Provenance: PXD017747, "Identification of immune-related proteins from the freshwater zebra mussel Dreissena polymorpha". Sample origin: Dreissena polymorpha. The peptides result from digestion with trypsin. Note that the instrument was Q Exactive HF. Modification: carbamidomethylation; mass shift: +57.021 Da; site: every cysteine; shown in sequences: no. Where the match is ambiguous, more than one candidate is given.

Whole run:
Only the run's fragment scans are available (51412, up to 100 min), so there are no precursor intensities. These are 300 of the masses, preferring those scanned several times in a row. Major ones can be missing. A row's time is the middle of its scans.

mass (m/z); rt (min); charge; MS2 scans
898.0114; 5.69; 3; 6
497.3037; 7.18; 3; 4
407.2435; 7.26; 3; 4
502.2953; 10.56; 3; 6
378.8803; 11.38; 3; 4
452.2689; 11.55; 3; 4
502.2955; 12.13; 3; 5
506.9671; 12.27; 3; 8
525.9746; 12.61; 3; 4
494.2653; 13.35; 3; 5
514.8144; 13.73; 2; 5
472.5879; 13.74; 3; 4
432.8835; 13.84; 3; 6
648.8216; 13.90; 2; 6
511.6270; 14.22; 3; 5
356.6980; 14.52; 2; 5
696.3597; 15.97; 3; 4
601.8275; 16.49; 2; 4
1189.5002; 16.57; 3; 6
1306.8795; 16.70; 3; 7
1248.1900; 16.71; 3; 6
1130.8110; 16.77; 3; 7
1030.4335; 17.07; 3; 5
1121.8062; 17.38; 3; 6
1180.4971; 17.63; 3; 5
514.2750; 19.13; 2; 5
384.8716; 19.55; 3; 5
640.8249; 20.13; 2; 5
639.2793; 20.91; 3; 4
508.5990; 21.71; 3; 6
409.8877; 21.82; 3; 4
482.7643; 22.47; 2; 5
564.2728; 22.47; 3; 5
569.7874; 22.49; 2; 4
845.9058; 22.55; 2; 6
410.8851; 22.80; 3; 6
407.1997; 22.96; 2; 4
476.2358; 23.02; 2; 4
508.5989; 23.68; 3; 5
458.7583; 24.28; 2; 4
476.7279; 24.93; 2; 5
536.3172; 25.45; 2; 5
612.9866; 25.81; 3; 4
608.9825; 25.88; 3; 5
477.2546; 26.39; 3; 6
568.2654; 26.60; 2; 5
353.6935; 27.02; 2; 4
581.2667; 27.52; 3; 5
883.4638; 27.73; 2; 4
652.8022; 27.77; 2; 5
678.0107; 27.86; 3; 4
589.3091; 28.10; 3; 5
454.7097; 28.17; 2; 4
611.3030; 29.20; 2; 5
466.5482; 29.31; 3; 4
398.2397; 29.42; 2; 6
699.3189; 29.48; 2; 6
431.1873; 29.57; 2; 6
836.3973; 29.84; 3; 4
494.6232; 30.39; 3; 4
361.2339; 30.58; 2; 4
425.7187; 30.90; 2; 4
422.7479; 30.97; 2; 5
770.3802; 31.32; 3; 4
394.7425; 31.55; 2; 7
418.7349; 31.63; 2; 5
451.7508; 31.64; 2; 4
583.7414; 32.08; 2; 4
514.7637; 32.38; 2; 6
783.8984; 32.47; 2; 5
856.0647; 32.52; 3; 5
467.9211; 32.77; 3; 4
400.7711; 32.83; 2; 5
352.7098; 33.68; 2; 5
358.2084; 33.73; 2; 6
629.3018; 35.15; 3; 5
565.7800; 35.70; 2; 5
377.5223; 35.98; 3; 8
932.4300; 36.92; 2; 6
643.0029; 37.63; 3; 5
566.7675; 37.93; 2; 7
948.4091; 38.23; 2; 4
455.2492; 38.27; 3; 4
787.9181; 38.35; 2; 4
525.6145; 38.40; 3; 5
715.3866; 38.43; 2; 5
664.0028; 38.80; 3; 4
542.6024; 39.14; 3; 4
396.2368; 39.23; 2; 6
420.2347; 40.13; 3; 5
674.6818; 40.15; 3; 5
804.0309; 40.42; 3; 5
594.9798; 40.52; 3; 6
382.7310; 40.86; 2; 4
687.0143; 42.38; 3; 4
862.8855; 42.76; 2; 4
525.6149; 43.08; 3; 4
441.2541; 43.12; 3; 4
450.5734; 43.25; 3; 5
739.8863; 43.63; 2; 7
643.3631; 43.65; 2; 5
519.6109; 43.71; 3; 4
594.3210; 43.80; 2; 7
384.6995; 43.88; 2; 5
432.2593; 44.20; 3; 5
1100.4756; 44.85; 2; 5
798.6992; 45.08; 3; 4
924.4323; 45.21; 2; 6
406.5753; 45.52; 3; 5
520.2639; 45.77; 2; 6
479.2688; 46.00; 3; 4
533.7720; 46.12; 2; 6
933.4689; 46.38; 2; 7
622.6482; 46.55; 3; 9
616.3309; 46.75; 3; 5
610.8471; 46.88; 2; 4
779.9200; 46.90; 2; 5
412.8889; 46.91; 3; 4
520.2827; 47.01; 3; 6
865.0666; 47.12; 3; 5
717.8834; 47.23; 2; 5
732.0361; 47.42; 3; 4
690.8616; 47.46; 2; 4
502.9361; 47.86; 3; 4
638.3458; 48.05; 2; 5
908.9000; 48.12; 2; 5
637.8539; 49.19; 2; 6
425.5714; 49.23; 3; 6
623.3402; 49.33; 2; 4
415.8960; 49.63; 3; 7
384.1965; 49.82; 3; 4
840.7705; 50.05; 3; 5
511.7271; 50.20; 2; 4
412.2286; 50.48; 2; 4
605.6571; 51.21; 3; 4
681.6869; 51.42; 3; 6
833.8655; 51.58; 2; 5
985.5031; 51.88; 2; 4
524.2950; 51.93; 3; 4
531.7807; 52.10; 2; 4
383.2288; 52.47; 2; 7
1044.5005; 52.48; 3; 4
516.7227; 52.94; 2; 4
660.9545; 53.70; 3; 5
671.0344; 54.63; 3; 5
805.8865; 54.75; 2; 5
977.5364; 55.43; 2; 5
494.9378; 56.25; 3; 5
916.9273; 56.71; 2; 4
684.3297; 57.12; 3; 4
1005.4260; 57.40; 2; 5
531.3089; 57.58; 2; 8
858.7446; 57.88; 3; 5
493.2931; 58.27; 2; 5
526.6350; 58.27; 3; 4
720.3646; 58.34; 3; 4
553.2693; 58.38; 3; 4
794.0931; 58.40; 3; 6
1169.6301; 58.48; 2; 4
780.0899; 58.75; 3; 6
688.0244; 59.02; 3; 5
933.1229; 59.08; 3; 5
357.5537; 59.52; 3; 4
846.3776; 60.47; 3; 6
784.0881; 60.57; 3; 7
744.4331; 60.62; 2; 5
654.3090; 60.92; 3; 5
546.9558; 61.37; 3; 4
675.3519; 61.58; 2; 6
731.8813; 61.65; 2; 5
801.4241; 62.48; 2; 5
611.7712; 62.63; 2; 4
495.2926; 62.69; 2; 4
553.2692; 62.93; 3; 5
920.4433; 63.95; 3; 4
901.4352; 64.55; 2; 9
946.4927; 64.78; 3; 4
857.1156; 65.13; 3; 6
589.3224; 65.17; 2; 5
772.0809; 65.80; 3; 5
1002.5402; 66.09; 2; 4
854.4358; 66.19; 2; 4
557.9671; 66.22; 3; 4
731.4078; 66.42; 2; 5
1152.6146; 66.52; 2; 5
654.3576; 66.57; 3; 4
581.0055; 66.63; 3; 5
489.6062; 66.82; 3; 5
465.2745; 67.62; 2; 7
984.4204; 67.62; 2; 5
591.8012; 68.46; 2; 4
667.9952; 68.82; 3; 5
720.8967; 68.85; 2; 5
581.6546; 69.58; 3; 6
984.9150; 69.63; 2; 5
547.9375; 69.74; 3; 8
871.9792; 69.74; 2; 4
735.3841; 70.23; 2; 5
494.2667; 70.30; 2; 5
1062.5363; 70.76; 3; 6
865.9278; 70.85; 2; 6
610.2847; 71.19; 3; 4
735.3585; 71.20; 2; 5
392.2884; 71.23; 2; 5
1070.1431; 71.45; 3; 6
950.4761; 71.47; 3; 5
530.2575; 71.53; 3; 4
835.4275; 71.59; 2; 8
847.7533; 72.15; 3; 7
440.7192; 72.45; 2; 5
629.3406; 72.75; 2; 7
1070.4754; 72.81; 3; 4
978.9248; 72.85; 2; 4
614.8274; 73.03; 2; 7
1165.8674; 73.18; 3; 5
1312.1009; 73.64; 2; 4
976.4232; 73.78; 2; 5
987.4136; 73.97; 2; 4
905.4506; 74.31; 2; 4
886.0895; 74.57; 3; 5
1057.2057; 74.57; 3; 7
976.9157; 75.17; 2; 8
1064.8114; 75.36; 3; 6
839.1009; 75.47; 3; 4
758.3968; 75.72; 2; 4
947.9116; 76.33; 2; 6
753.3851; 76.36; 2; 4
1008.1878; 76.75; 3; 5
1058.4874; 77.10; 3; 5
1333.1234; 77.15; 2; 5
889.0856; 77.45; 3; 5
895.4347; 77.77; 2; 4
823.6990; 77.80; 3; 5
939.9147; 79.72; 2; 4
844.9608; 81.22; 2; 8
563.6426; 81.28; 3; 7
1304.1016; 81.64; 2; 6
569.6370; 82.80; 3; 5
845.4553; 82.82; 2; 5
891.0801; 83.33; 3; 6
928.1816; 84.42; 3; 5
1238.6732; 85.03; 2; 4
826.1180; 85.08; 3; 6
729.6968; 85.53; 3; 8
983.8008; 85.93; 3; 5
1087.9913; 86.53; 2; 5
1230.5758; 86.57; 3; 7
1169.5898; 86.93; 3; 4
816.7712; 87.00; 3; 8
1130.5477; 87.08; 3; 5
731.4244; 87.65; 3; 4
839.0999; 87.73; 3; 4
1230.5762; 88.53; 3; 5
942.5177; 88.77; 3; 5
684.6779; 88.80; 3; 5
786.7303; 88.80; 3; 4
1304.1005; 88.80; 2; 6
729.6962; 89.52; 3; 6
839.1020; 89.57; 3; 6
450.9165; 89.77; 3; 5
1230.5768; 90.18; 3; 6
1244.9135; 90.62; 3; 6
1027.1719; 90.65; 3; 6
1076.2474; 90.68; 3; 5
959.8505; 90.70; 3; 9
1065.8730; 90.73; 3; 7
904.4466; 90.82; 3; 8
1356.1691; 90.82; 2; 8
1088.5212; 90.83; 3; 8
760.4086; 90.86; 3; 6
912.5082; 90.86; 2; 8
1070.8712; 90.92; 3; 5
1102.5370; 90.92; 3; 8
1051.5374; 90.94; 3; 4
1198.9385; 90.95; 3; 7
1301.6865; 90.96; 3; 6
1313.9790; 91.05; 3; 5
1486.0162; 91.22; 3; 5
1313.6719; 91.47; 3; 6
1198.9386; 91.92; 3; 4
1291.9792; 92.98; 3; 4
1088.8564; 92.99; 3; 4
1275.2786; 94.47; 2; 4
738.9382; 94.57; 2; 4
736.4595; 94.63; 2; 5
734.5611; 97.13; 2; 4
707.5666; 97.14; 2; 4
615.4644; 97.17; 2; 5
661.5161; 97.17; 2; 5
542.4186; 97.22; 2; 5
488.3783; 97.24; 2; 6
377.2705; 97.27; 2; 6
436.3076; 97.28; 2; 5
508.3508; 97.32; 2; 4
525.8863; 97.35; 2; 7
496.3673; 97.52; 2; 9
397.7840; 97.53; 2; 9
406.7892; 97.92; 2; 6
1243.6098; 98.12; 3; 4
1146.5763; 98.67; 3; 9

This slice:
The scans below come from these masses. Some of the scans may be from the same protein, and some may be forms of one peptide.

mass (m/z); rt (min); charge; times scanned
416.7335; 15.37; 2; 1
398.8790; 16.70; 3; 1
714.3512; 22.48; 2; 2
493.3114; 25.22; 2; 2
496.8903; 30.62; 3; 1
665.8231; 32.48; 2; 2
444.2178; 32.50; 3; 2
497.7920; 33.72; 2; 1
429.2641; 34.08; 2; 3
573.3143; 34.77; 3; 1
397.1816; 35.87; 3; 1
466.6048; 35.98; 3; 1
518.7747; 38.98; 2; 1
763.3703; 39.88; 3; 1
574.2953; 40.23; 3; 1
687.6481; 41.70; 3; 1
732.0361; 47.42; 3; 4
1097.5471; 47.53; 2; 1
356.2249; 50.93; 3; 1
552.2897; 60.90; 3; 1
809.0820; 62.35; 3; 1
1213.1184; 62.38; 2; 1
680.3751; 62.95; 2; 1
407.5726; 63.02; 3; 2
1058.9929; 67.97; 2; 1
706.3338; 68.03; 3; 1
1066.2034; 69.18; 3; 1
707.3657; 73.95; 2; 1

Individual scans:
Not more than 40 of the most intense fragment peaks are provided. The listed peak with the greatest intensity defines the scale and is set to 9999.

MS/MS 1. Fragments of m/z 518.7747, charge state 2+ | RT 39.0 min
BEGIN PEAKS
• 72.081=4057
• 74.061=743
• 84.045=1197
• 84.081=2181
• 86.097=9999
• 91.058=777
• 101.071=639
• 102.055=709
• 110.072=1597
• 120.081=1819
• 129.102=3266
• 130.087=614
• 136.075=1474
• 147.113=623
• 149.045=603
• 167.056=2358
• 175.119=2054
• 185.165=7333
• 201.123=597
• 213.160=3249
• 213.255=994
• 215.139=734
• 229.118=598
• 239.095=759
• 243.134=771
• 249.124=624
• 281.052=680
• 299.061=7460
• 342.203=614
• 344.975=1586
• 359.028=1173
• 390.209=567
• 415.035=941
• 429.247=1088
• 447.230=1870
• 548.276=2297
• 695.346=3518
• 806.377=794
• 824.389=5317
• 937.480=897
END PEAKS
Best match: VLEFTGSQR (prob. 99%)
Explained peaks:
m/z 175.119: y1
m/z 390.209: y3
m/z 447.230: y4
m/z 548.276: y5
m/z 695.346: y6
m/z 824.389: y7
m/z 937.480: y8
m/z 213.160: b2
m/z 342.203: b3
m/z 806.377: y7-H2O
m/z 185.165: a2
m/z 215.139: int(LE-CO)
m/z 243.134: int(LE)
m/z 249.124: int(FT)
m/z 72.081: imm V
m/z 74.061: imm T
m/z 84.045: imm E-H2O
m/z 86.097: imm L/I
m/z 101.071: imm Q
m/z 102.055: imm E
m/z 120.081: imm F

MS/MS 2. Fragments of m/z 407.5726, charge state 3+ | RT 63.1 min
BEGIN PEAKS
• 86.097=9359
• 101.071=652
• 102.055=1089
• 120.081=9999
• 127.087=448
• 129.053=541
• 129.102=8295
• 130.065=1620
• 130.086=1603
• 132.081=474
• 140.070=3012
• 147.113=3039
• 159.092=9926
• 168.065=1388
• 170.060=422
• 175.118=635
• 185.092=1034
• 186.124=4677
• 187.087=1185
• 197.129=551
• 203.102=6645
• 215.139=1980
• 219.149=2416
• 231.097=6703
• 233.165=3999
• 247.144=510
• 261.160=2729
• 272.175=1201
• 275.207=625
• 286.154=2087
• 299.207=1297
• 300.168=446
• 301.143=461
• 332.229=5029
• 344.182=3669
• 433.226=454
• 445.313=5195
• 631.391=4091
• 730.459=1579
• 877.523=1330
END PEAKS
Best match: TELFVWIGKK (prob. 99%)
Explained peaks:
m/z 147.113: y1
m/z 275.207: y2
m/z 332.229: y3
m/z 445.313: y4
m/z 631.391: y5
m/z 730.459: y6
m/z 877.523: y7
m/z 231.097: b2
m/z 344.182: b3
m/z 129.102: y1-H2O
m/z 130.086: y1-NH3
m/z 203.102: a2
m/z 186.124: int(GK)
m/z 219.149: int(FV-CO)
m/z 233.165: int(LF-CO)
m/z 247.144: int(FV)
m/z 261.160: int(LF)
m/z 272.175: int(WI-CO)
m/z 286.154: int(VW)
m/z 299.207: int(IGK)
m/z 300.168: int(WI)
m/z 433.226: int(FVW)
m/z 86.097: imm L/I
m/z 102.055: imm E
m/z 120.081: imm F
m/z 159.092: imm W

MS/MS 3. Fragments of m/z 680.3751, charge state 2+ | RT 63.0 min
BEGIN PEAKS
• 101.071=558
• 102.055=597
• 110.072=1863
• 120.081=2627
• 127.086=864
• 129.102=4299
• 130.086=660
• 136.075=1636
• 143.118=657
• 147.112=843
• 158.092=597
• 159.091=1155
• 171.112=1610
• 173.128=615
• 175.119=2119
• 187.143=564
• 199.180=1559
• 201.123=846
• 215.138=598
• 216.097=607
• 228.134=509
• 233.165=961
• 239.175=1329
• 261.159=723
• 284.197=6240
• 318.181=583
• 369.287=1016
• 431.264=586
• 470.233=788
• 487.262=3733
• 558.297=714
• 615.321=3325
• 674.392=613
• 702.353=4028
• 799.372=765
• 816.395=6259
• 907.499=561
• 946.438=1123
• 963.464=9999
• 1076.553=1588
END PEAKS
Best match: LGLIFNSGAPSAGR (prob. 99%)
Explained peaks:
m/z 175.119: y1
m/z 487.262: y5
m/z 558.297: y6
m/z 615.321: y7
m/z 702.353: y8
m/z 816.395: y9
m/z 963.464: y10
m/z 1076.553: y11
m/z 171.112: b2
m/z 284.197: b3
m/z 158.092: y1-NH3
m/z 470.233: y5-NH3
m/z 799.372: y9-NH3
m/z 946.438: y10-NH3
m/z 143.118: a2
m/z 216.097: int(SGA)
m/z 233.165: int(IF-CO)
m/z 261.159: int(IF)
m/z 431.264: int(GLIF)
m/z 120.081: imm F

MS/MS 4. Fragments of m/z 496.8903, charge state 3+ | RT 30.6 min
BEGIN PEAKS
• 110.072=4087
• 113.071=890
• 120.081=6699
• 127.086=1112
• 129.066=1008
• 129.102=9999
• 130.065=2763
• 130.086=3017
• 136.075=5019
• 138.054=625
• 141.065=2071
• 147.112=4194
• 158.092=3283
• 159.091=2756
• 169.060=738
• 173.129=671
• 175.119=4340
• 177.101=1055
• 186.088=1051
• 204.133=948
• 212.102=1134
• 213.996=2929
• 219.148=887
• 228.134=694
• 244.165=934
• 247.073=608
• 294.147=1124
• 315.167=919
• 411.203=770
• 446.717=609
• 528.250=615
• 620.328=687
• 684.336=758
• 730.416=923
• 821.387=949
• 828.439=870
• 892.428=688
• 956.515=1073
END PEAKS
Best match: NAM[Oxidation]TYAHNYLM[Oxidation]K (prob. 99%)
Explained peaks:
m/z 147.112: y1
m/z 294.147: y2
m/z 684.336: y5
m/z 821.387: y6
m/z 411.203: y6^2+
m/z 892.428: y7
m/z 446.717: y7^2+
m/z 528.250: y8^2+
m/z 186.088: b2
m/z 129.102: y1-H2O
m/z 130.086: y1-NH3
m/z 169.060: b2-NH3
m/z 158.092: a2
m/z 110.072: imm H
m/z 136.075: imm Y

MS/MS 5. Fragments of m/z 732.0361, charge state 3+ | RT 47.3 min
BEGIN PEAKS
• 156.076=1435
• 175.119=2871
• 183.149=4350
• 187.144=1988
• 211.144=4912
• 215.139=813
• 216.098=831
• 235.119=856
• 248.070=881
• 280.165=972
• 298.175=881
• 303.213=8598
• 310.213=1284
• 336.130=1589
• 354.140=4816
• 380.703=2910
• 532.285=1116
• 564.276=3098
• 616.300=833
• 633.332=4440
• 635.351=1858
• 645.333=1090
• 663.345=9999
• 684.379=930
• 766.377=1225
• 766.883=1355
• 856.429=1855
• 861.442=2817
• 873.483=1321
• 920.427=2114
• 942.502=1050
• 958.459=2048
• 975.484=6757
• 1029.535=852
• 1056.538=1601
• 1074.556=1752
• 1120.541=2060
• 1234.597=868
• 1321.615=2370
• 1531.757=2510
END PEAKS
Best match: TDHPLVPISCVNEVTNDKR (prob. 99%)
Explained peaks:
m/z 175.119: y1
m/z 303.213: y2
m/z 532.285: y4
m/z 633.332: y5
m/z 861.442: y7
m/z 975.484: y8
m/z 1074.556: y9
m/z 1321.615: y11
m/z 1531.757: y13
m/z 766.377: y13^2+
m/z 354.140: b3
m/z 564.276: b5
m/z 663.345: b6
m/z 380.703: b7^2+
m/z 873.483: b8
m/z 1120.541: b10
m/z 616.300: y5-NH3
m/z 958.459: y8-NH3
m/z 1056.538: y9-H2O
m/z 336.130: b3-H2O
m/z 645.333: b6-H2O
m/z 942.502: b9-H2O
m/z 635.351: a6
m/z 183.149: int(PL-CO)
m/z 211.144: int(PL)
m/z 216.098: int(TN)
m/z 235.119: int(HP)
m/z 248.070: int(SC)
m/z 280.165: int(PIS-H2O)
m/z 298.175: int(PIS)
m/z 310.213: int(PLV)
m/z 766.883: y13^2+ 13C

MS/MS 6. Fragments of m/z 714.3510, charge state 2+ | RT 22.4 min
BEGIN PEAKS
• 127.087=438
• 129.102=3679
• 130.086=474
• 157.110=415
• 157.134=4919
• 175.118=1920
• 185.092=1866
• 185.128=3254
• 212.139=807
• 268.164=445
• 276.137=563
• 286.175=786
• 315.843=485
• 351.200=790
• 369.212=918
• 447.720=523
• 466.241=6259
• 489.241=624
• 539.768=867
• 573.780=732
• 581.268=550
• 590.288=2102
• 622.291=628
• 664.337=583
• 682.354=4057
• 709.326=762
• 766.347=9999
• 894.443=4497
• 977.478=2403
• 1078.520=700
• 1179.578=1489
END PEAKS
Best match: AITTM[Oxidation]KGGADSGFR (prob. 99%)
Explained peaks:
m/z 175.118: y1
m/z 466.241: y4
m/z 581.268: y5
m/z 709.326: y7
m/z 766.347: y8
m/z 894.443: y9
m/z 447.720: y9^2+
m/z 622.291: y12^2+
m/z 185.128: b2
m/z 286.175: b3
m/z 157.110: y1-H2O
m/z 977.478: y10-CH4SO
m/z 1078.520: y11-CH4SO
m/z 1179.578: y12-CH4SO
m/z 590.288: y12-CH4SO^2+
m/z 268.164: b3-H2O
m/z 369.212: b4-H2O
m/z 157.134: a2
m/z 682.354: p-CH4SO^2+
m/z 276.137: int(M[Oxidation]K)

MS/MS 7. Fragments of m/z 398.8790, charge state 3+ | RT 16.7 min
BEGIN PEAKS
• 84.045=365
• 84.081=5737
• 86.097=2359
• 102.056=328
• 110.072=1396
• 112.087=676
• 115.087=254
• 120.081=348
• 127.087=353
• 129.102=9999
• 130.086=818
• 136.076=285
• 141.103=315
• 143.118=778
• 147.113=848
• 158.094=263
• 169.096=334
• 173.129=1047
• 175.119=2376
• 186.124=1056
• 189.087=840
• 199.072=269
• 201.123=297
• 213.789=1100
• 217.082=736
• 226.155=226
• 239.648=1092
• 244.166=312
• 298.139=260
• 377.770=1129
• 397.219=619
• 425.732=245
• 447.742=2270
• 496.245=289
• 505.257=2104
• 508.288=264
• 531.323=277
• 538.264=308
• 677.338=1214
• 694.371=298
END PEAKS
Best match: GKDTVSEFRR (prob. 99%)
Explained peaks:
m/z 175.119: y1
m/z 239.648: y3^2+
m/z 694.371: y5
m/z 397.219: y6^2+
m/z 447.742: y7^2+
m/z 505.257: y8^2+
m/z 186.124: b2
m/z 158.094: y1-NH3
m/z 677.338: y5-NH3
m/z 496.245: y8-H2O^2+
m/z 169.096: b2-NH3
m/z 84.045: imm E-H2O
m/z 84.081: imm K-NH3
m/z 102.056: imm E
m/z 112.087: imm R-NH3
m/z 120.081: imm F

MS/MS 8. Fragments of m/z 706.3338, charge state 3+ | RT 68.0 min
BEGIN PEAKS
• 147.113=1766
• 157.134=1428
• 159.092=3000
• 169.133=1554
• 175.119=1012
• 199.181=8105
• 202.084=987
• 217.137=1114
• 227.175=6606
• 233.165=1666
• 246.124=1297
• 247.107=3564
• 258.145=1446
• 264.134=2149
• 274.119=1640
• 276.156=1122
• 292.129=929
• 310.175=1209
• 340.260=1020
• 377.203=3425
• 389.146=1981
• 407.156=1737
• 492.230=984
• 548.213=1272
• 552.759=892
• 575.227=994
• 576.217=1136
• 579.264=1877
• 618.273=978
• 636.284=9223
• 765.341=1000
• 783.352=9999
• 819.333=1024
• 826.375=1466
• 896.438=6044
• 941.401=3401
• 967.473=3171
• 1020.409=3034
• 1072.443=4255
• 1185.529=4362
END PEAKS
Best match: QYDWKDSNLALFGSDTEK (prob. 99%)
Explained peaks:
m/z 147.113: y1
m/z 276.156: y2
m/z 377.203: y3
m/z 492.230: y4
m/z 579.264: y5
m/z 636.284: y6
m/z 783.352: y7
m/z 896.438: y8
m/z 967.473: y9
m/z 292.129: b2
m/z 407.156: b3
m/z 258.145: y2-H2O
m/z 618.273: y6-H2O
m/z 765.341: y7-H2O
m/z 274.119: b2-H2O
m/z 389.146: b3-H2O
m/z 575.227: b4-H2O
m/z 819.333: b6-NH3
m/z 1020.409: b8-NH3
m/z 264.134: a2
m/z 202.084: int(SN)
m/z 159.092: imm W

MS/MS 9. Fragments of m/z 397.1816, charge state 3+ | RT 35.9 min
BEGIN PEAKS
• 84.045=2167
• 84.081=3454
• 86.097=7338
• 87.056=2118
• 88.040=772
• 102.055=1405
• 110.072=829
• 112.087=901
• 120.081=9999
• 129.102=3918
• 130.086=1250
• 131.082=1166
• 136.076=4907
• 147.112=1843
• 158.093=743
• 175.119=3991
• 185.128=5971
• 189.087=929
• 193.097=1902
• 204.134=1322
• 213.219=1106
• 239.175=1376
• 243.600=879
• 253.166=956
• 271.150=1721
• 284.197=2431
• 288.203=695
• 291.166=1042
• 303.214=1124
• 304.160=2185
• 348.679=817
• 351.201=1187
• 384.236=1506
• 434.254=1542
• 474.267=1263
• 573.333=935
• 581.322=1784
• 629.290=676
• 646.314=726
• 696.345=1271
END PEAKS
Best match: NSEYDFMKR (prob. 99%)
Explained peaks:
m/z 175.119: y1
m/z 303.214: y2
m/z 434.254: y3
m/z 581.322: y4
m/z 291.166: y4^2+
m/z 696.345: y5
m/z 348.679: y5^2+
m/z 158.093: y1-NH3
m/z 87.056: a1
m/z 84.045: imm E-H2O
m/z 84.081: imm K-NH3
m/z 88.040: imm D
m/z 102.055: imm E
m/z 112.087: imm R-NH3
m/z 120.081: imm F
m/z 136.076: imm Y

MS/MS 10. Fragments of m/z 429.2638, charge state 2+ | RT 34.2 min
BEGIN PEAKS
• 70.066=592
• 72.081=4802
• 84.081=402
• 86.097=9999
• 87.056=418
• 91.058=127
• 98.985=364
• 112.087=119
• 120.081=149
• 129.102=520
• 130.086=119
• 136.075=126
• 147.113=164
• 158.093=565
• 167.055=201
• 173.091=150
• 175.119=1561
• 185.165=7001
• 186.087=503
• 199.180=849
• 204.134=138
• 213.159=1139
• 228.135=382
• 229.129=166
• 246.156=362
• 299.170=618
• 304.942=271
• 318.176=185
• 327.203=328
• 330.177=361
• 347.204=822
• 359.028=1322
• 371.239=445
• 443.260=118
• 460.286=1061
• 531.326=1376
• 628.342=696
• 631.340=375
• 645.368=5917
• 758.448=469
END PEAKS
Best match: VINALTAR (prob. 99%)
Explained peaks:
m/z 175.119: y1
m/z 246.156: y2
m/z 347.204: y3
m/z 460.286: y4
m/z 531.326: y5
m/z 645.368: y6
m/z 758.448: y7
m/z 213.159: b2
m/z 327.203: b3
m/z 158.093: y1-NH3
m/z 229.129: y2-NH3
m/z 330.177: y3-NH3
m/z 443.260: y4-NH3
m/z 628.342: y6-NH3
m/z 185.165: a2
m/z 173.091: int(TA)
m/z 186.087: int(NA)
m/z 228.135: int(IN)
m/z 299.170: int(INA)
m/z 72.081: imm V
m/z 86.097: imm L/I
m/z 87.056: imm N
m/z 112.087: imm R-NH3

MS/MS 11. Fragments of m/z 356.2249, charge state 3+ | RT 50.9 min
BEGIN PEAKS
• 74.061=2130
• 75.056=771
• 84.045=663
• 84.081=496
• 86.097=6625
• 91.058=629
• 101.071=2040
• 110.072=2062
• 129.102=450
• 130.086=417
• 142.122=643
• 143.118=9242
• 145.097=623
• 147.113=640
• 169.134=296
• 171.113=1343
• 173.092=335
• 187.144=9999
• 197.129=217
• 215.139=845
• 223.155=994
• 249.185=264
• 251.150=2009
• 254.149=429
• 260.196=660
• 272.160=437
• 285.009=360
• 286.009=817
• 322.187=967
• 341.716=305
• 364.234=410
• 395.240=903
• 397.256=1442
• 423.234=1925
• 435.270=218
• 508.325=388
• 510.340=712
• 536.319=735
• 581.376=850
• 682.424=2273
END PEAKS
Best match: TLGITALHIK (prob. 99%)
Explained peaks:
m/z 147.113: y1
m/z 74.061: y1^2+
m/z 260.196: y2
m/z 397.256: y3
m/z 510.340: y4
m/z 581.376: y5
m/z 682.424: y6
m/z 341.716: y6^2+
m/z 215.139: b2
m/z 272.160: b3
m/z 129.102: y1-H2O
m/z 130.086: y1-NH3
m/z 197.129: b2-H2O
m/z 254.149: b3-H2O
m/z 187.144: a2
m/z 143.118: int(LG-CO)
m/z 145.097: int(TA-CO)
m/z 171.113: int(LG)
m/z 173.092: int(TA)
m/z 223.155: int(LH-CO)
m/z 251.150: int(LH)
m/z 322.187: int(ALH)
m/z 364.234: int(LHI)
m/z 423.234: int(TALH)
m/z 435.270: int(ALHI)
m/z 84.081: imm K-NH3
m/z 86.097: imm L/I
m/z 110.072: imm H

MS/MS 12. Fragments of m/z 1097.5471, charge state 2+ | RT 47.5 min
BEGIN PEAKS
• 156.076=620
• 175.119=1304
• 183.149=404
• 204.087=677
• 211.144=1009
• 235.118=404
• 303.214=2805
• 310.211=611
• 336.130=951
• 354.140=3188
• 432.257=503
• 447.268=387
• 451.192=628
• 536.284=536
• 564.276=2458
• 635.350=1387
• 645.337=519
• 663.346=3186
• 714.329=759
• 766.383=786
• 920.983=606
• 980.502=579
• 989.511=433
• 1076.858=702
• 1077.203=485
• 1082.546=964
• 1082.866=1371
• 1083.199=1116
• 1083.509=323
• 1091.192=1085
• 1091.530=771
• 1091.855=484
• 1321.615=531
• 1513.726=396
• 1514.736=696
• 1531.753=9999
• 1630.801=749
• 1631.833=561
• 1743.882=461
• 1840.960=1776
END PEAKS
The same neutral mass as scan 5, in a different charge state and at about the same time. The peaks in common include scan 5's b3, b5, b6, y1, y2, y11, y13 and y13^2+.
Best match: TDHPLVPISCVNEVTNDKR (prob. 90%)
Explained peaks:
m/z 175.119: y1
m/z 303.214: y2
m/z 1321.615: y11
m/z 1531.753: y13
m/z 766.383: y13^2+
m/z 1840.960: y16
m/z 920.983: y16^2+
m/z 989.511: y17^2+
m/z 354.140: b3
m/z 451.192: b4
m/z 564.276: b5
m/z 663.346: b6
m/z 1514.736: y13-NH3
m/z 980.502: y17-H2O^2+
m/z 336.130: b3-H2O
m/z 645.337: b6-H2O
m/z 536.284: a5
m/z 635.350: a6
m/z 183.149: int(PL-CO)
m/z 211.144: int(PL)
m/z 235.118: int(HP)
m/z 310.211: int(PLV)
m/z 447.268: int(HPLV)

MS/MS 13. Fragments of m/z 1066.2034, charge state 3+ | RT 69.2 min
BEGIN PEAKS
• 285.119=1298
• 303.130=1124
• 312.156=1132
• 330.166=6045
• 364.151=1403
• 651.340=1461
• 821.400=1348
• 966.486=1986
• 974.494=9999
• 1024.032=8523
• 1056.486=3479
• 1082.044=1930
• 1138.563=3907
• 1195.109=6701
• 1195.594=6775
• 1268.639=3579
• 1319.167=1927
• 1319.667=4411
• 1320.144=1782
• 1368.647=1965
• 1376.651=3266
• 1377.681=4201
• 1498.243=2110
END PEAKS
Best match: TVELDTFLNDVPVQHREVQGHESELFR isolated at M+2 (prob. 90%)
Explained peaks:
m/z 651.340: y5
m/z 974.494: y16^2+
m/z 1024.032: y17^2+
m/z 1138.563: y19^2+
m/z 1195.109: y20^2+
m/z 1268.639: y21^2+
m/z 1319.167: y22^2+
m/z 330.166: b3
m/z 312.156: b3-H2O
m/z 364.151: int(DTF)
m/z 1319.667: y22^2+ 13C

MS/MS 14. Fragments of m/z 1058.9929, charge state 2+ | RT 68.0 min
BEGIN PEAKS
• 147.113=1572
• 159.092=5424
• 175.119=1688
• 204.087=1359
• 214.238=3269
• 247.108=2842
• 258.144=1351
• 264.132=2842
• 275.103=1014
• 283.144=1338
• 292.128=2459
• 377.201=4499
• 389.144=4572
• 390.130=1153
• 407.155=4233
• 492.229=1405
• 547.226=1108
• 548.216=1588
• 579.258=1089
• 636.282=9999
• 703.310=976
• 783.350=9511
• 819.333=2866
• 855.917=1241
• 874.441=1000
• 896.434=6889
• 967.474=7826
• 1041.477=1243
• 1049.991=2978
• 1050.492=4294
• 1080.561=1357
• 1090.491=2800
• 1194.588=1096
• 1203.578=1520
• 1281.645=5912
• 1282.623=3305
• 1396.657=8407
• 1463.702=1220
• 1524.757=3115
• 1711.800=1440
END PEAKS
The same neutral mass as scan 8, at another charge and at about the same time. Shared peaks include scan 8's y1, y3, y4, y5, y6, y7, y8 and y9.
Best match: QYDWKDSNLALFGSDTEK (prob. 99%)
Explained peaks:
m/z 147.113: y1
m/z 377.201: y3
m/z 492.229: y4
m/z 579.258: y5
m/z 636.282: y6
m/z 783.350: y7
m/z 896.434: y8
m/z 967.474: y9
m/z 1080.561: y10
m/z 1194.588: y11
m/z 1281.645: y12
m/z 1396.657: y13
m/z 1524.757: y14
m/z 855.917: y15^2+
m/z 292.128: b2
m/z 407.155: b3
m/z 258.144: y2-H2O
m/z 275.103: b2-NH3
m/z 389.144: b3-H2O
m/z 390.130: b3-NH3
m/z 703.310: b5-H2O
m/z 819.333: b6-NH3
m/z 1463.702: b12-H2O
m/z 264.132: a2
m/z 1049.991: p-H2O^2+
m/z 1050.492: p-NH3^2+
m/z 159.092: imm W

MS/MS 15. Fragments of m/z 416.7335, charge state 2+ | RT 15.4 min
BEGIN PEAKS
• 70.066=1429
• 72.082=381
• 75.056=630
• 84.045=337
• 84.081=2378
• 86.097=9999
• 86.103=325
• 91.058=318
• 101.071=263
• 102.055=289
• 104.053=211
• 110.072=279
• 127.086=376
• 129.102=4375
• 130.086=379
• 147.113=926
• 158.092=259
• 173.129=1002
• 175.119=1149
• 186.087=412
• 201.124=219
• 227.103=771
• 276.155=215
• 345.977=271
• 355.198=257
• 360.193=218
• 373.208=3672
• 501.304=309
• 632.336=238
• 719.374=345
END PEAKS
Best match: LSMKPEK (prob. 99%)
Explained peaks:
m/z 147.113: y1
m/z 276.155: y2
m/z 373.208: y3
m/z 501.304: y4
m/z 632.336: y5
m/z 719.374: y6
m/z 360.193: y6^2+
m/z 201.124: b2
m/z 129.102: y1-H2O
m/z 130.086: y1-NH3
m/z 355.198: y3-H2O
m/z 173.129: a2
m/z 227.103: int(PE)
m/z 70.066: imm P
m/z 84.045: imm E-H2O
m/z 84.081: imm K-NH3
m/z 86.097: imm L/I
m/z 102.055: imm E
m/z 104.053: imm M

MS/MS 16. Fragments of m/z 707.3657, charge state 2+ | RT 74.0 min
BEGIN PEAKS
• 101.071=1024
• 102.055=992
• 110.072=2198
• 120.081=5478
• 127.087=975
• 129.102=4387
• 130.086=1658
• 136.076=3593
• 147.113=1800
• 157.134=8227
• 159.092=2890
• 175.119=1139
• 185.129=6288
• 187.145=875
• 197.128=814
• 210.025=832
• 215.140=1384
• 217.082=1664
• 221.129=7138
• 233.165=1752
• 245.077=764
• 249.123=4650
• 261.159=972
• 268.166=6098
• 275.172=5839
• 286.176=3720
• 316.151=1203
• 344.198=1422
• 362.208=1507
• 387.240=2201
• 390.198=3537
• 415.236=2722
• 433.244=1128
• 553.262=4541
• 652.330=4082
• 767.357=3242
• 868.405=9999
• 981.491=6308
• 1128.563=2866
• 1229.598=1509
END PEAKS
Best match: ALTFITDVYDGAK (prob. 99%)
Explained peaks:
m/z 147.113: y1
m/z 275.172: y3
m/z 390.198: y4
m/z 553.262: y5
m/z 652.330: y6
m/z 767.357: y7
m/z 868.405: y8
m/z 981.491: y9
m/z 1128.563: y10
m/z 1229.598: y11
m/z 185.129: b2
m/z 286.176: b3
m/z 433.244: b4
m/z 129.102: y1-H2O
m/z 130.086: y1-NH3
m/z 268.166: b3-H2O
m/z 415.236: b4-H2O
m/z 157.134: a2
m/z 187.145: int(LT-CO)
m/z 197.128: int(LT-H2O)
m/z 215.140: int(LT)
m/z 217.082: int(TD)
m/z 221.129: int(TF-CO)
m/z 233.165: int(FI-CO)
m/z 249.123: int(TF)
m/z 261.159: int(FI)
m/z 316.151: int(TDV)
m/z 344.198: int(LTF-H2O)
m/z 362.208: int(LTF)
m/z 120.081: imm F
m/z 136.076: imm Y

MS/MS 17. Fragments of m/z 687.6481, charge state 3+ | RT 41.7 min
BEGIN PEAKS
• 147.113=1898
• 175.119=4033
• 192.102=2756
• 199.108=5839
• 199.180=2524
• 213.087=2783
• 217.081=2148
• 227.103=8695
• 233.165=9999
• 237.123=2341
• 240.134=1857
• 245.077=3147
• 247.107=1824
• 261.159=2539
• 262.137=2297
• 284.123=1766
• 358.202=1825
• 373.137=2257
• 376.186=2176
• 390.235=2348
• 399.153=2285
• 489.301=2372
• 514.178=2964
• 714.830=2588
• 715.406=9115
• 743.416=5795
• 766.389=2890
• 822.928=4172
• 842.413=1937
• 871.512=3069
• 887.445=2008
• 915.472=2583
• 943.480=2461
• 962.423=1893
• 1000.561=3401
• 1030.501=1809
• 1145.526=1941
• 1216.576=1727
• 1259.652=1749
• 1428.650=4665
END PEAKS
Best match: FLDEQPDADDAEPEVKDK (prob. 99%)
Explained peaks:
m/z 147.113: y1
m/z 262.137: y2
m/z 390.235: y3
m/z 489.301: y4
m/z 715.406: y6
m/z 358.202: y6^2+
m/z 915.472: y8
m/z 1030.501: y9
m/z 1145.526: y10
m/z 1216.576: y11
m/z 1428.650: y13
m/z 714.830: y13^2+
m/z 261.159: b2
m/z 376.186: b3
m/z 233.165: a2
m/z 284.123: int(PDA)
m/z 373.137: int(DEQ)
m/z 399.153: int(PDAD)
m/z 514.178: int(PDADD)

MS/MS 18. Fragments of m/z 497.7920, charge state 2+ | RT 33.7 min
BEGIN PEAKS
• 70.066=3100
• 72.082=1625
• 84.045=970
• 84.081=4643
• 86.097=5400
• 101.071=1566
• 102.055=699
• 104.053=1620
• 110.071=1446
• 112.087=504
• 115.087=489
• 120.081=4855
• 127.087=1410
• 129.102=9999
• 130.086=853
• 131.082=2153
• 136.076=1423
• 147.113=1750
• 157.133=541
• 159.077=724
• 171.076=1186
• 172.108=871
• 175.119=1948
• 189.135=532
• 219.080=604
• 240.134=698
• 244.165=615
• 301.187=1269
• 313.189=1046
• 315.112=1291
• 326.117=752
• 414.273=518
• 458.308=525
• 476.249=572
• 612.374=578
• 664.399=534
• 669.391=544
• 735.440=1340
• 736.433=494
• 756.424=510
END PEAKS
Best match: MKALQYIK (prob. 90%)
Explained peaks:
m/z 147.113: y1
m/z 664.399: y5
m/z 735.440: y6
m/z 129.102: y1-H2O
m/z 130.086: y1-NH3
m/z 313.189: int(ALQ)
m/z 476.249: int(ALQY)
m/z 84.045: imm Q-NH3
m/z 84.081: imm K-NH3
m/z 86.097: imm L/I
m/z 101.071: imm Q
m/z 104.053: imm M
m/z 136.076: imm Y

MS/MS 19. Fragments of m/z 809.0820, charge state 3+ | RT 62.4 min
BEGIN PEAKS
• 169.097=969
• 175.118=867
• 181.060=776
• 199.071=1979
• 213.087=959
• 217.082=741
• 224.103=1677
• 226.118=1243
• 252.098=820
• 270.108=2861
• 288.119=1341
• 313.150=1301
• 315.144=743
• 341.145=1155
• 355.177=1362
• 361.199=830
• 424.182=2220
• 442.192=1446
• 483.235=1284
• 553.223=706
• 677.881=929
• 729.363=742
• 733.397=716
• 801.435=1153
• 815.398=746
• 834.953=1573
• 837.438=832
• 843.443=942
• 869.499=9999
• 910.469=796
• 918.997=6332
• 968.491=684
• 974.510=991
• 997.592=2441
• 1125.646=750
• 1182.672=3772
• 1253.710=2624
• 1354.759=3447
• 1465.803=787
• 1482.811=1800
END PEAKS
Best match: ESAATEPAWQTAGQKPGLQIWR (prob. 99%)
Explained peaks:
m/z 175.118: y1
m/z 361.199: y2
m/z 869.499: y7
m/z 997.592: y8
m/z 1125.646: y9
m/z 1182.672: y10
m/z 1253.710: y11
m/z 1354.759: y12
m/z 677.881: y12^2+
m/z 1482.811: y13
m/z 834.953: y14^2+
m/z 918.997: y16^2+
m/z 217.082: b2
m/z 288.119: b3
m/z 733.397: y13-NH3^2+
m/z 974.510: y17-H2O^2+
m/z 199.071: b2-H2O
m/z 270.108: b3-H2O
m/z 341.145: b4-H2O
m/z 442.192: b5-H2O
m/z 169.097: int(PA)
m/z 315.144: int(WQ)
m/z 355.177: int(PAW)
m/z 483.235: int(PAWQ)

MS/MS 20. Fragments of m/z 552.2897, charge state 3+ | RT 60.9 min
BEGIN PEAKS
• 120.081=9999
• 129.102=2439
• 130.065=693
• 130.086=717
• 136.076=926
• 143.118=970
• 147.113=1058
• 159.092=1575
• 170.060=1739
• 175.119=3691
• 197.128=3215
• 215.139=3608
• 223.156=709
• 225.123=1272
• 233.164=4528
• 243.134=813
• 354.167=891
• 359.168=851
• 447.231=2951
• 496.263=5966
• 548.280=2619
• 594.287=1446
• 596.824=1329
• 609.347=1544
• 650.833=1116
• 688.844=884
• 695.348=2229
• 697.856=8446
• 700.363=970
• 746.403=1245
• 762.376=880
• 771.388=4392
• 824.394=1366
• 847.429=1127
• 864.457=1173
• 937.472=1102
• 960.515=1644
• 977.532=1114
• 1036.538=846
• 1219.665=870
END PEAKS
Relative to scan 1, the neutral mass is about 618.31 Da heavier. Recurring here: that scan's y1, y4, y5, y6, y7 and y8. Moved by the same mass: scan 1's b3 to 960.515 (b8 here).
Best match: LFSDRVLEFTGSQR (prob. 99%)
Explained peaks:
m/z 175.119: y1
m/z 447.231: y4
m/z 548.280: y5
m/z 695.348: y6
m/z 824.394: y7
m/z 937.472: y8
m/z 1036.538: y9
m/z 596.824: y10^2+
m/z 697.856: y12^2+
m/z 771.388: y13^2+
m/z 960.515: b8
m/z 688.844: y12-H2O^2+
m/z 762.376: y13-H2O^2+
m/z 233.164: a2
m/z 215.139: int(LE-CO)
m/z 225.123: int(LE-H2O)
m/z 243.134: int(LE)
m/z 359.168: int(SDR)
m/z 120.081: imm F

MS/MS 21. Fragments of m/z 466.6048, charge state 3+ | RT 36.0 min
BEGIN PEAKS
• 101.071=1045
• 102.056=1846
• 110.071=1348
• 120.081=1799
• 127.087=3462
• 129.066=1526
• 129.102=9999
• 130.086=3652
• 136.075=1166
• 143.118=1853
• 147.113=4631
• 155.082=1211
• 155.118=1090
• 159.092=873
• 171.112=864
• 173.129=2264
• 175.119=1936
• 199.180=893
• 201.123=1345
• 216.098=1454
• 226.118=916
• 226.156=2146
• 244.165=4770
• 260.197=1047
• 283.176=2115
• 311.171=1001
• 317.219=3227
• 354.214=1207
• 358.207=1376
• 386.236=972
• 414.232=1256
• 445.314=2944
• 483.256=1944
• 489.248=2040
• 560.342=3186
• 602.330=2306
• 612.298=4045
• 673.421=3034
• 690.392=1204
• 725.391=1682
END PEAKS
Best match: GPKAEEILDKGLK (prob. 99%)
Explained peaks:
m/z 147.113: y1
m/z 260.197: y2
m/z 317.219: y3
m/z 445.314: y4
m/z 560.342: y5
m/z 673.421: y6
m/z 155.082: b2
m/z 283.176: b3
m/z 354.214: b4
m/z 483.256: b5
m/z 612.298: b6
m/z 129.102: y1-H2O
m/z 130.086: y1-NH3
m/z 127.087: a2
m/z 143.118: int(GL-CO)
m/z 171.112: int(GL)
m/z 226.156: int(PK)
m/z 414.232: int(LDKG)
m/z 102.056: imm E

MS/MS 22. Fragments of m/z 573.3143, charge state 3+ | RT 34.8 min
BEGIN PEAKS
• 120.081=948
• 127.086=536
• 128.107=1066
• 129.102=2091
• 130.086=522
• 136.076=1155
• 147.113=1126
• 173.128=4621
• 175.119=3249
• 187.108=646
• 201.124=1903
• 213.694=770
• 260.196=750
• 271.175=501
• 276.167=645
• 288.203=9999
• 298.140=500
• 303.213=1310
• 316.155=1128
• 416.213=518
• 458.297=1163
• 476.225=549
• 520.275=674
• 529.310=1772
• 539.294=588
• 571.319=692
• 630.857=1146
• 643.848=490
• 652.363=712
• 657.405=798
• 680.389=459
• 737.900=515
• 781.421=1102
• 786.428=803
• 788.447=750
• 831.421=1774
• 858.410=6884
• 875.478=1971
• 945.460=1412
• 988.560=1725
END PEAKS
Best match: LSDVSGK[Carbamyl]LSMKPEKR (prob. 65%) or [Carbamyl]-LSDVSGKLSMKPEKR (prob. 20%)
Explained peaks, taking the likeliest candidate:
m/z 175.119: y1
m/z 303.213: y2
m/z 529.310: y4
m/z 657.405: y5
m/z 788.447: y6
m/z 875.478: y7
m/z 988.560: y8
m/z 652.363: y11^2+
m/z 201.124: b2
m/z 316.155: b3
m/z 643.848: b12^2+
m/z 298.140: b3-H2O
m/z 173.128: a2

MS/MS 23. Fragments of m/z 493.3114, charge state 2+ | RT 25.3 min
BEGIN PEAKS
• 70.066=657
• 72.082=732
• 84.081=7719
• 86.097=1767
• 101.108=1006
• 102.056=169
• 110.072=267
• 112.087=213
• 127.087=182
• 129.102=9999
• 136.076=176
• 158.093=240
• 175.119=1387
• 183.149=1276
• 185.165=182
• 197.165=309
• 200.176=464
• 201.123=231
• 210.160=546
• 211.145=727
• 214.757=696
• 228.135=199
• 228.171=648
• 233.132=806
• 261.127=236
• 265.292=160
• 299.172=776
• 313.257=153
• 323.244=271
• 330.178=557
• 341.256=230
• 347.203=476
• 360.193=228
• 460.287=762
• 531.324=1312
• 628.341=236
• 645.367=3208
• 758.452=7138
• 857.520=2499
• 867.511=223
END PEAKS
Compared with scan 10, the neutral mass is about 128.10 Da heavier. Shared peaks include that scan's y1, y3, y4, y5, y6 and y7. Shifted by that mass: that scan's b2 to 341.256 (b3 here).
Best match: KVINALTAR (prob. 99%)
Explained peaks:
m/z 175.119: y1
m/z 347.203: y3
m/z 460.287: y4
m/z 531.324: y5
m/z 645.367: y6
m/z 758.452: y7
m/z 857.520: y8
m/z 228.171: b2
m/z 341.256: b3
m/z 158.093: y1-NH3
m/z 330.178: y3-NH3
m/z 628.341: y6-NH3
m/z 210.160: b2-H2O
m/z 211.145: b2-NH3
m/z 323.244: b3-H2O
m/z 101.108: a1
m/z 200.176: a2
m/z 313.257: a3
m/z 228.135: int(IN)
m/z 299.172: int(INA)
m/z 72.082: imm V
m/z 84.081: imm K-NH3
m/z 86.097: imm L/I
m/z 112.087: imm R-NH3

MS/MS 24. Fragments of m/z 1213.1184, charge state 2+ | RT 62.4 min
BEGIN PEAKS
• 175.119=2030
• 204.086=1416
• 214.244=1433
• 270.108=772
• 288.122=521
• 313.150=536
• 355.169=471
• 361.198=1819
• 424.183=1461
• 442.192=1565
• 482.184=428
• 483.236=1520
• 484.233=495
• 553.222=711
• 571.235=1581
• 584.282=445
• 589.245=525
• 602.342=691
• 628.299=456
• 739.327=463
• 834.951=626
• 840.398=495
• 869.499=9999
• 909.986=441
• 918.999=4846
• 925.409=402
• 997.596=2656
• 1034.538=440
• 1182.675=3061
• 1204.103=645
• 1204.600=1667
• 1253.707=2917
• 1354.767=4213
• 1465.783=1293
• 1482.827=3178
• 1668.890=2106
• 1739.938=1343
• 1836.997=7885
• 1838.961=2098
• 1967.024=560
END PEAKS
The same neutral mass as scan 19, at another charge and at about the same time. Shared peaks include scan 19's y7, y8, y10, y11, y12, y13, y14^2+ and y16^2+.
Best match: ESAATEPAWQTAGQKPGLQIWR (prob. 99%)
Explained peaks:
m/z 175.119: y1
m/z 361.198: y2
m/z 602.342: y4
m/z 869.499: y7
m/z 997.596: y8
m/z 1182.675: y10
m/z 1253.707: y11
m/z 1354.767: y12
m/z 1482.827: y13
m/z 1668.890: y14
m/z 834.951: y14^2+
m/z 1739.938: y15
m/z 1836.997: y16
m/z 918.999: y16^2+
m/z 288.122: b3
m/z 589.245: b6
m/z 1465.783: y13-NH3
m/z 909.986: y16-H2O^2+
m/z 270.108: b3-H2O
m/z 442.192: b5-H2O
m/z 571.235: b6-H2O
m/z 739.327: b8-H2O
m/z 925.409: b9-H2O
m/z 1204.103: p-H2O^2+
m/z 1204.600: p-NH3^2+
m/z 483.236: int(PAWQ)
m/z 584.282: int(PAWQT)

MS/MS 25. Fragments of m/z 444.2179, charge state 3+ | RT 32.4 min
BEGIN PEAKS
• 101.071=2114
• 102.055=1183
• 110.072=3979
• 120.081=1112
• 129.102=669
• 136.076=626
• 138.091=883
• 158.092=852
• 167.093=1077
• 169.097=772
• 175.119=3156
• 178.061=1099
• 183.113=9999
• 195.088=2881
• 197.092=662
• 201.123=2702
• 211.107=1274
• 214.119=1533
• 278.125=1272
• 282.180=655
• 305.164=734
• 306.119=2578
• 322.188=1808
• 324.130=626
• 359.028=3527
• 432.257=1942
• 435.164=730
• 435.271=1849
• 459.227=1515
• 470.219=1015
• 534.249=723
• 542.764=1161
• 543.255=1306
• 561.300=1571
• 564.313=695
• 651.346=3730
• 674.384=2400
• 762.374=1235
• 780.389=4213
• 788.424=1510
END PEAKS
Best match: EVQGHESELFR (prob. 99%)
Explained peaks:
m/z 175.119: y1
m/z 322.188: y2
m/z 435.271: y3
m/z 564.313: y4
m/z 651.346: y5
m/z 780.389: y6
m/z 459.227: y7^2+
m/z 158.092: y1-NH3
m/z 305.164: y2-NH3
m/z 762.374: y6-H2O
m/z 542.764: y9-H2O^2+
m/z 543.255: y9-NH3^2+
m/z 211.107: b2-H2O
m/z 102.055: a1
m/z 201.123: a2
m/z 167.093: int(GH-CO)
m/z 195.088: int(GH)
m/z 306.119: int(GHE-H2O)
m/z 324.130: int(GHE)
m/z 101.071: imm Q
m/z 110.072: imm H
m/z 120.081: imm F
Likely also present: VNLETGVR, 2+, precursor 444.25. Ions: b2 214.119, y4 432.257, y5 561.300, y6 674.384, y7 788.424

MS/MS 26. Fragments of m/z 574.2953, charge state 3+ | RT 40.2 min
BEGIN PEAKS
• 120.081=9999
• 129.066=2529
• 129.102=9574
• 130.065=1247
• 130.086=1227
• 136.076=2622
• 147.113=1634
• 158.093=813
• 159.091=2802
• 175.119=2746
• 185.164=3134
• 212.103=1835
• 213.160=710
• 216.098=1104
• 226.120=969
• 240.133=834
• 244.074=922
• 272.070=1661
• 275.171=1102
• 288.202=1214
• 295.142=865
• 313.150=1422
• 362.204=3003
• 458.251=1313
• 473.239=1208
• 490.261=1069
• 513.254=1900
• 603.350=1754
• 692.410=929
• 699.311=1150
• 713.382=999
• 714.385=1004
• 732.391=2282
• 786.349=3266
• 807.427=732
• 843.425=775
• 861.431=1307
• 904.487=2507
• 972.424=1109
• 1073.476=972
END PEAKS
Best match: LVKEENFEELQSGAK (prob. 99%)
Explained peaks:
m/z 147.113: y1
m/z 275.171: y3
m/z 362.204: y4
m/z 490.261: y5
m/z 603.350: y6
m/z 732.391: y7
m/z 861.431: y8
m/z 213.160: b2
m/z 713.382: b6
m/z 129.102: y1-H2O
m/z 130.086: y1-NH3
m/z 473.239: y5-NH3
m/z 714.385: y7-H2O
m/z 843.425: b7-NH3
m/z 185.164: a2
m/z 216.098: int(SGA)
m/z 120.081: imm F

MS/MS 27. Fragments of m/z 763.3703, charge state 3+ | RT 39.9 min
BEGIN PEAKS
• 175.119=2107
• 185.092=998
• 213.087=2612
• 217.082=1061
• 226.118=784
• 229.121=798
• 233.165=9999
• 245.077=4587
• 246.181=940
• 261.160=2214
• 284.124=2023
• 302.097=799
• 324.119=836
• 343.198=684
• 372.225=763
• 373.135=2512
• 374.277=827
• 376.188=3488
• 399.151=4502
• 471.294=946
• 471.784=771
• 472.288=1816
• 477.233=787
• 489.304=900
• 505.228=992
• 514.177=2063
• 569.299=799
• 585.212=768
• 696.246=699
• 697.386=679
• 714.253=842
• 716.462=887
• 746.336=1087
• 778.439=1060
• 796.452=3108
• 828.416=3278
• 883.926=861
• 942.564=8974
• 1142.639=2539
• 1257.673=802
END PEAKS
Compared with scan 17, this peptide measures about 227.17 Da heavier. Recurring here: that scan's b2 and b3. Moved by the same mass, divided by the ion's charge: scan 17's y1 to 374.277 (y3 here), y2 to 489.304 (y4 here), y4 to 716.462 (y6 here), y6 to 942.564 (y8 here), y6^2+ to 471.784 (y8^2+ here).
Best match: FLDEQPDADDAEPEVKDKVK (prob. 99%)
Explained peaks:
m/z 246.181: y2
m/z 374.277: y3
m/z 489.304: y4
m/z 716.462: y6
m/z 942.564: y8
m/z 471.784: y8^2+
m/z 1142.639: y10
m/z 1257.673: y11
m/z 828.416: y15^2+
m/z 261.160: b2
m/z 376.188: b3
m/z 505.228: b4
m/z 471.294: y4-H2O
m/z 883.926: y16-NH3^2+
m/z 233.165: a2
m/z 477.233: a4
m/z 185.092: int(PD-CO)
m/z 213.087: int(PD)
m/z 217.082: int(DE-CO)
m/z 226.118: int(QP)
m/z 229.121: int(LD)
m/z 245.077: int(DE)
m/z 284.124: int(PDA)
m/z 302.097: int(DAD)
m/z 343.198: int(VKD)
m/z 372.225: int(KDK)
m/z 373.135: int(DEQ)
m/z 399.151: int(PDAD)
m/z 514.177: int(PDADD)
m/z 585.212: int(PDADDA)
m/z 697.386: int(PEVKDK)

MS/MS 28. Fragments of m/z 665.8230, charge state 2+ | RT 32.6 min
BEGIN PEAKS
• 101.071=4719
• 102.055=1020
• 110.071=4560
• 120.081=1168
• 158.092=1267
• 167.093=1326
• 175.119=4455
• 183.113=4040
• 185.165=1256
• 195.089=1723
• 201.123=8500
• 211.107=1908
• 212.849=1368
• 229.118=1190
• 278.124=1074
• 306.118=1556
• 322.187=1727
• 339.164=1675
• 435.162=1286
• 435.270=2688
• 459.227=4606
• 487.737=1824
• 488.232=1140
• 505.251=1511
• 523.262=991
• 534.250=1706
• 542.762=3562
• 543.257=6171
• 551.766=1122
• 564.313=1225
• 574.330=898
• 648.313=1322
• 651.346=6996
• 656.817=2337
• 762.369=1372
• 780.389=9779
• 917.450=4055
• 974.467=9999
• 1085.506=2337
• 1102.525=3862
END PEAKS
Same neutral mass as scan 25, in a different charge state and at about the same time. Recurring here: scan 25's y1, y2, y3, y4, y5, y6 and y7^2+.
Best match: EVQGHESELFR (prob. 99%)
Explained peaks:
m/z 175.119: y1
m/z 322.187: y2
m/z 435.270: y3
m/z 564.313: y4
m/z 651.346: y5
m/z 780.389: y6
m/z 917.450: y7
m/z 459.227: y7^2+
m/z 974.467: y8
m/z 487.737: y8^2+
m/z 1102.525: y9
m/z 551.766: y9^2+
m/z 229.118: b2
m/z 158.092: y1-NH3
m/z 762.369: y6-H2O
m/z 1085.506: y9-NH3
m/z 542.762: y9-H2O^2+
m/z 543.257: y9-NH3^2+
m/z 211.107: b2-H2O
m/z 339.164: b3-H2O
m/z 102.055: a1
m/z 201.123: a2
m/z 656.817: p-H2O^2+
m/z 167.093: int(GH-CO)
m/z 195.089: int(GH)
m/z 101.071: imm Q
m/z 110.071: imm H
m/z 120.081: imm F

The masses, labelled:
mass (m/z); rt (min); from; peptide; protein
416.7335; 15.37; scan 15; LSMKPEK; Actin-modulator (A0A9D4GPX7)
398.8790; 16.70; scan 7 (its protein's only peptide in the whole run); GKDTVSEFRR; Glucose-methanol-choline oxidoreductase N-terminal domain-containing protein (A0A9D4BAI2) (rests on one peptide)
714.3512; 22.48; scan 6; AITTM[Oxidation]KGGADSGFR; Actin-modulator (A0A9D4GPX7)
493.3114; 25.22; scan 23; KVINALTAR; Uncharacterized protein (A0A9D4MDX9)
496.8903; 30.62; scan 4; NAM[Oxidation]TYAHNYLM[Oxidation]K; Actin-modulator (A0A9D4GPX7)
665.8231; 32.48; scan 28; EVQGHESELFR; Actin-modulator (A0A9D4GPX7)
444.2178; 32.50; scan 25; EVQGHESELFR; Actin-modulator (A0A9D4GPX7)
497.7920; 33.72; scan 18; MKALQYIK; Actin-modulator (A0A9D4GPX7)
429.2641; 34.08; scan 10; VINALTAR; Uncharacterized protein (A0A9D4MDX9)
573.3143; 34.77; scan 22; LSDVSGK[Carbamyl]LSMKPEKR (site uncertain); Actin-modulator (A0A9D4GPX7)
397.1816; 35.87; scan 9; NSEYDFMKR; Uncharacterized protein (A0A9D4G540)
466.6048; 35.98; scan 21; GPKAEEILDKGLK; Large ribosomal subunit protein uL5 (A0A9D3Z382)
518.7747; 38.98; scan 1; VLEFTGSQR; Uncharacterized protein (A0A9D4G540)
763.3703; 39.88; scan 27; FLDEQPDADDAEPEVKDKVK; Actin-modulator (A0A9D4GPX7)
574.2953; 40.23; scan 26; LVKEENFEELQSGAK; Uncharacterized protein (A0A9D4G540)
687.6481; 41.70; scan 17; FLDEQPDADDAEPEVKDK; Actin-modulator (A0A9D4GPX7)
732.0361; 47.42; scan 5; TDHPLVPISCVNEVTNDKR; Actin-modulator (A0A9D4GPX7)
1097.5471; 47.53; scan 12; TDHPLVPISCVNEVTNDKR; Actin-modulator (A0A9D4GPX7)
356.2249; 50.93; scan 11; TLGITALHIK; 40S ribosomal protein S14 (A0A9D4MAL8)
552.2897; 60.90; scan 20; LFSDRVLEFTGSQR; Uncharacterized protein (A0A9D4G540)
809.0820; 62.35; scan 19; ESAATEPAWQTAGQKPGLQIWR; a variant or close relative of Actin-modulator (A0A9D4GPX7)
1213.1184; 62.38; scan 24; ESAATEPAWQTAGQKPGLQIWR; a variant or close relative of Actin-modulator (A0A9D4GPX7)
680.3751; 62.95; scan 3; LGLIFNSGAPSAGR; Uncharacterized protein (A0A9D4G540)
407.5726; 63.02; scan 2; TELFVWIGKK; Actin-modulator (A0A9D4GPX7)
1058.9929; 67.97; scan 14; QYDWKDSNLALFGSDTEK; Actin-modulator (A0A9D4GPX7)
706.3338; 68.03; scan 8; QYDWKDSNLALFGSDTEK; Actin-modulator (A0A9D4GPX7)
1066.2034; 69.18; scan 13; TVELDTFLNDVPVQHREVQGHESELFR isolated at M+2; Actin-modulator (A0A9D4GPX7)
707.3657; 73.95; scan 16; ALTFITDVYDGAK; Uncharacterized protein (A0A9D4G540)

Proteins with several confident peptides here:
- Scans 1, 3, 9, 16, 20 and 26: 6 peptides of Uncharacterized protein (DPMN_139111, A0A9D4G540). These scans cover residues 73-85, 114-122, 320-333, 359-373 and 405-418 of its 818 residues.
- Scans 2, 4, 5, 6, 8, 12, 13, 14, 15, 17, 18, 19, 22, 24, 25, 27 and 28: 13 peptides of Actin-modulator (DPMN_121119, A0A9D4GPX7) or of its close relatives.
- Scans 10 and 23: 2 peptides of Uncharacterized protein (DPMN_037632, A0A9D4MDX9). These scans cover residues 93-101 of its 142 residues.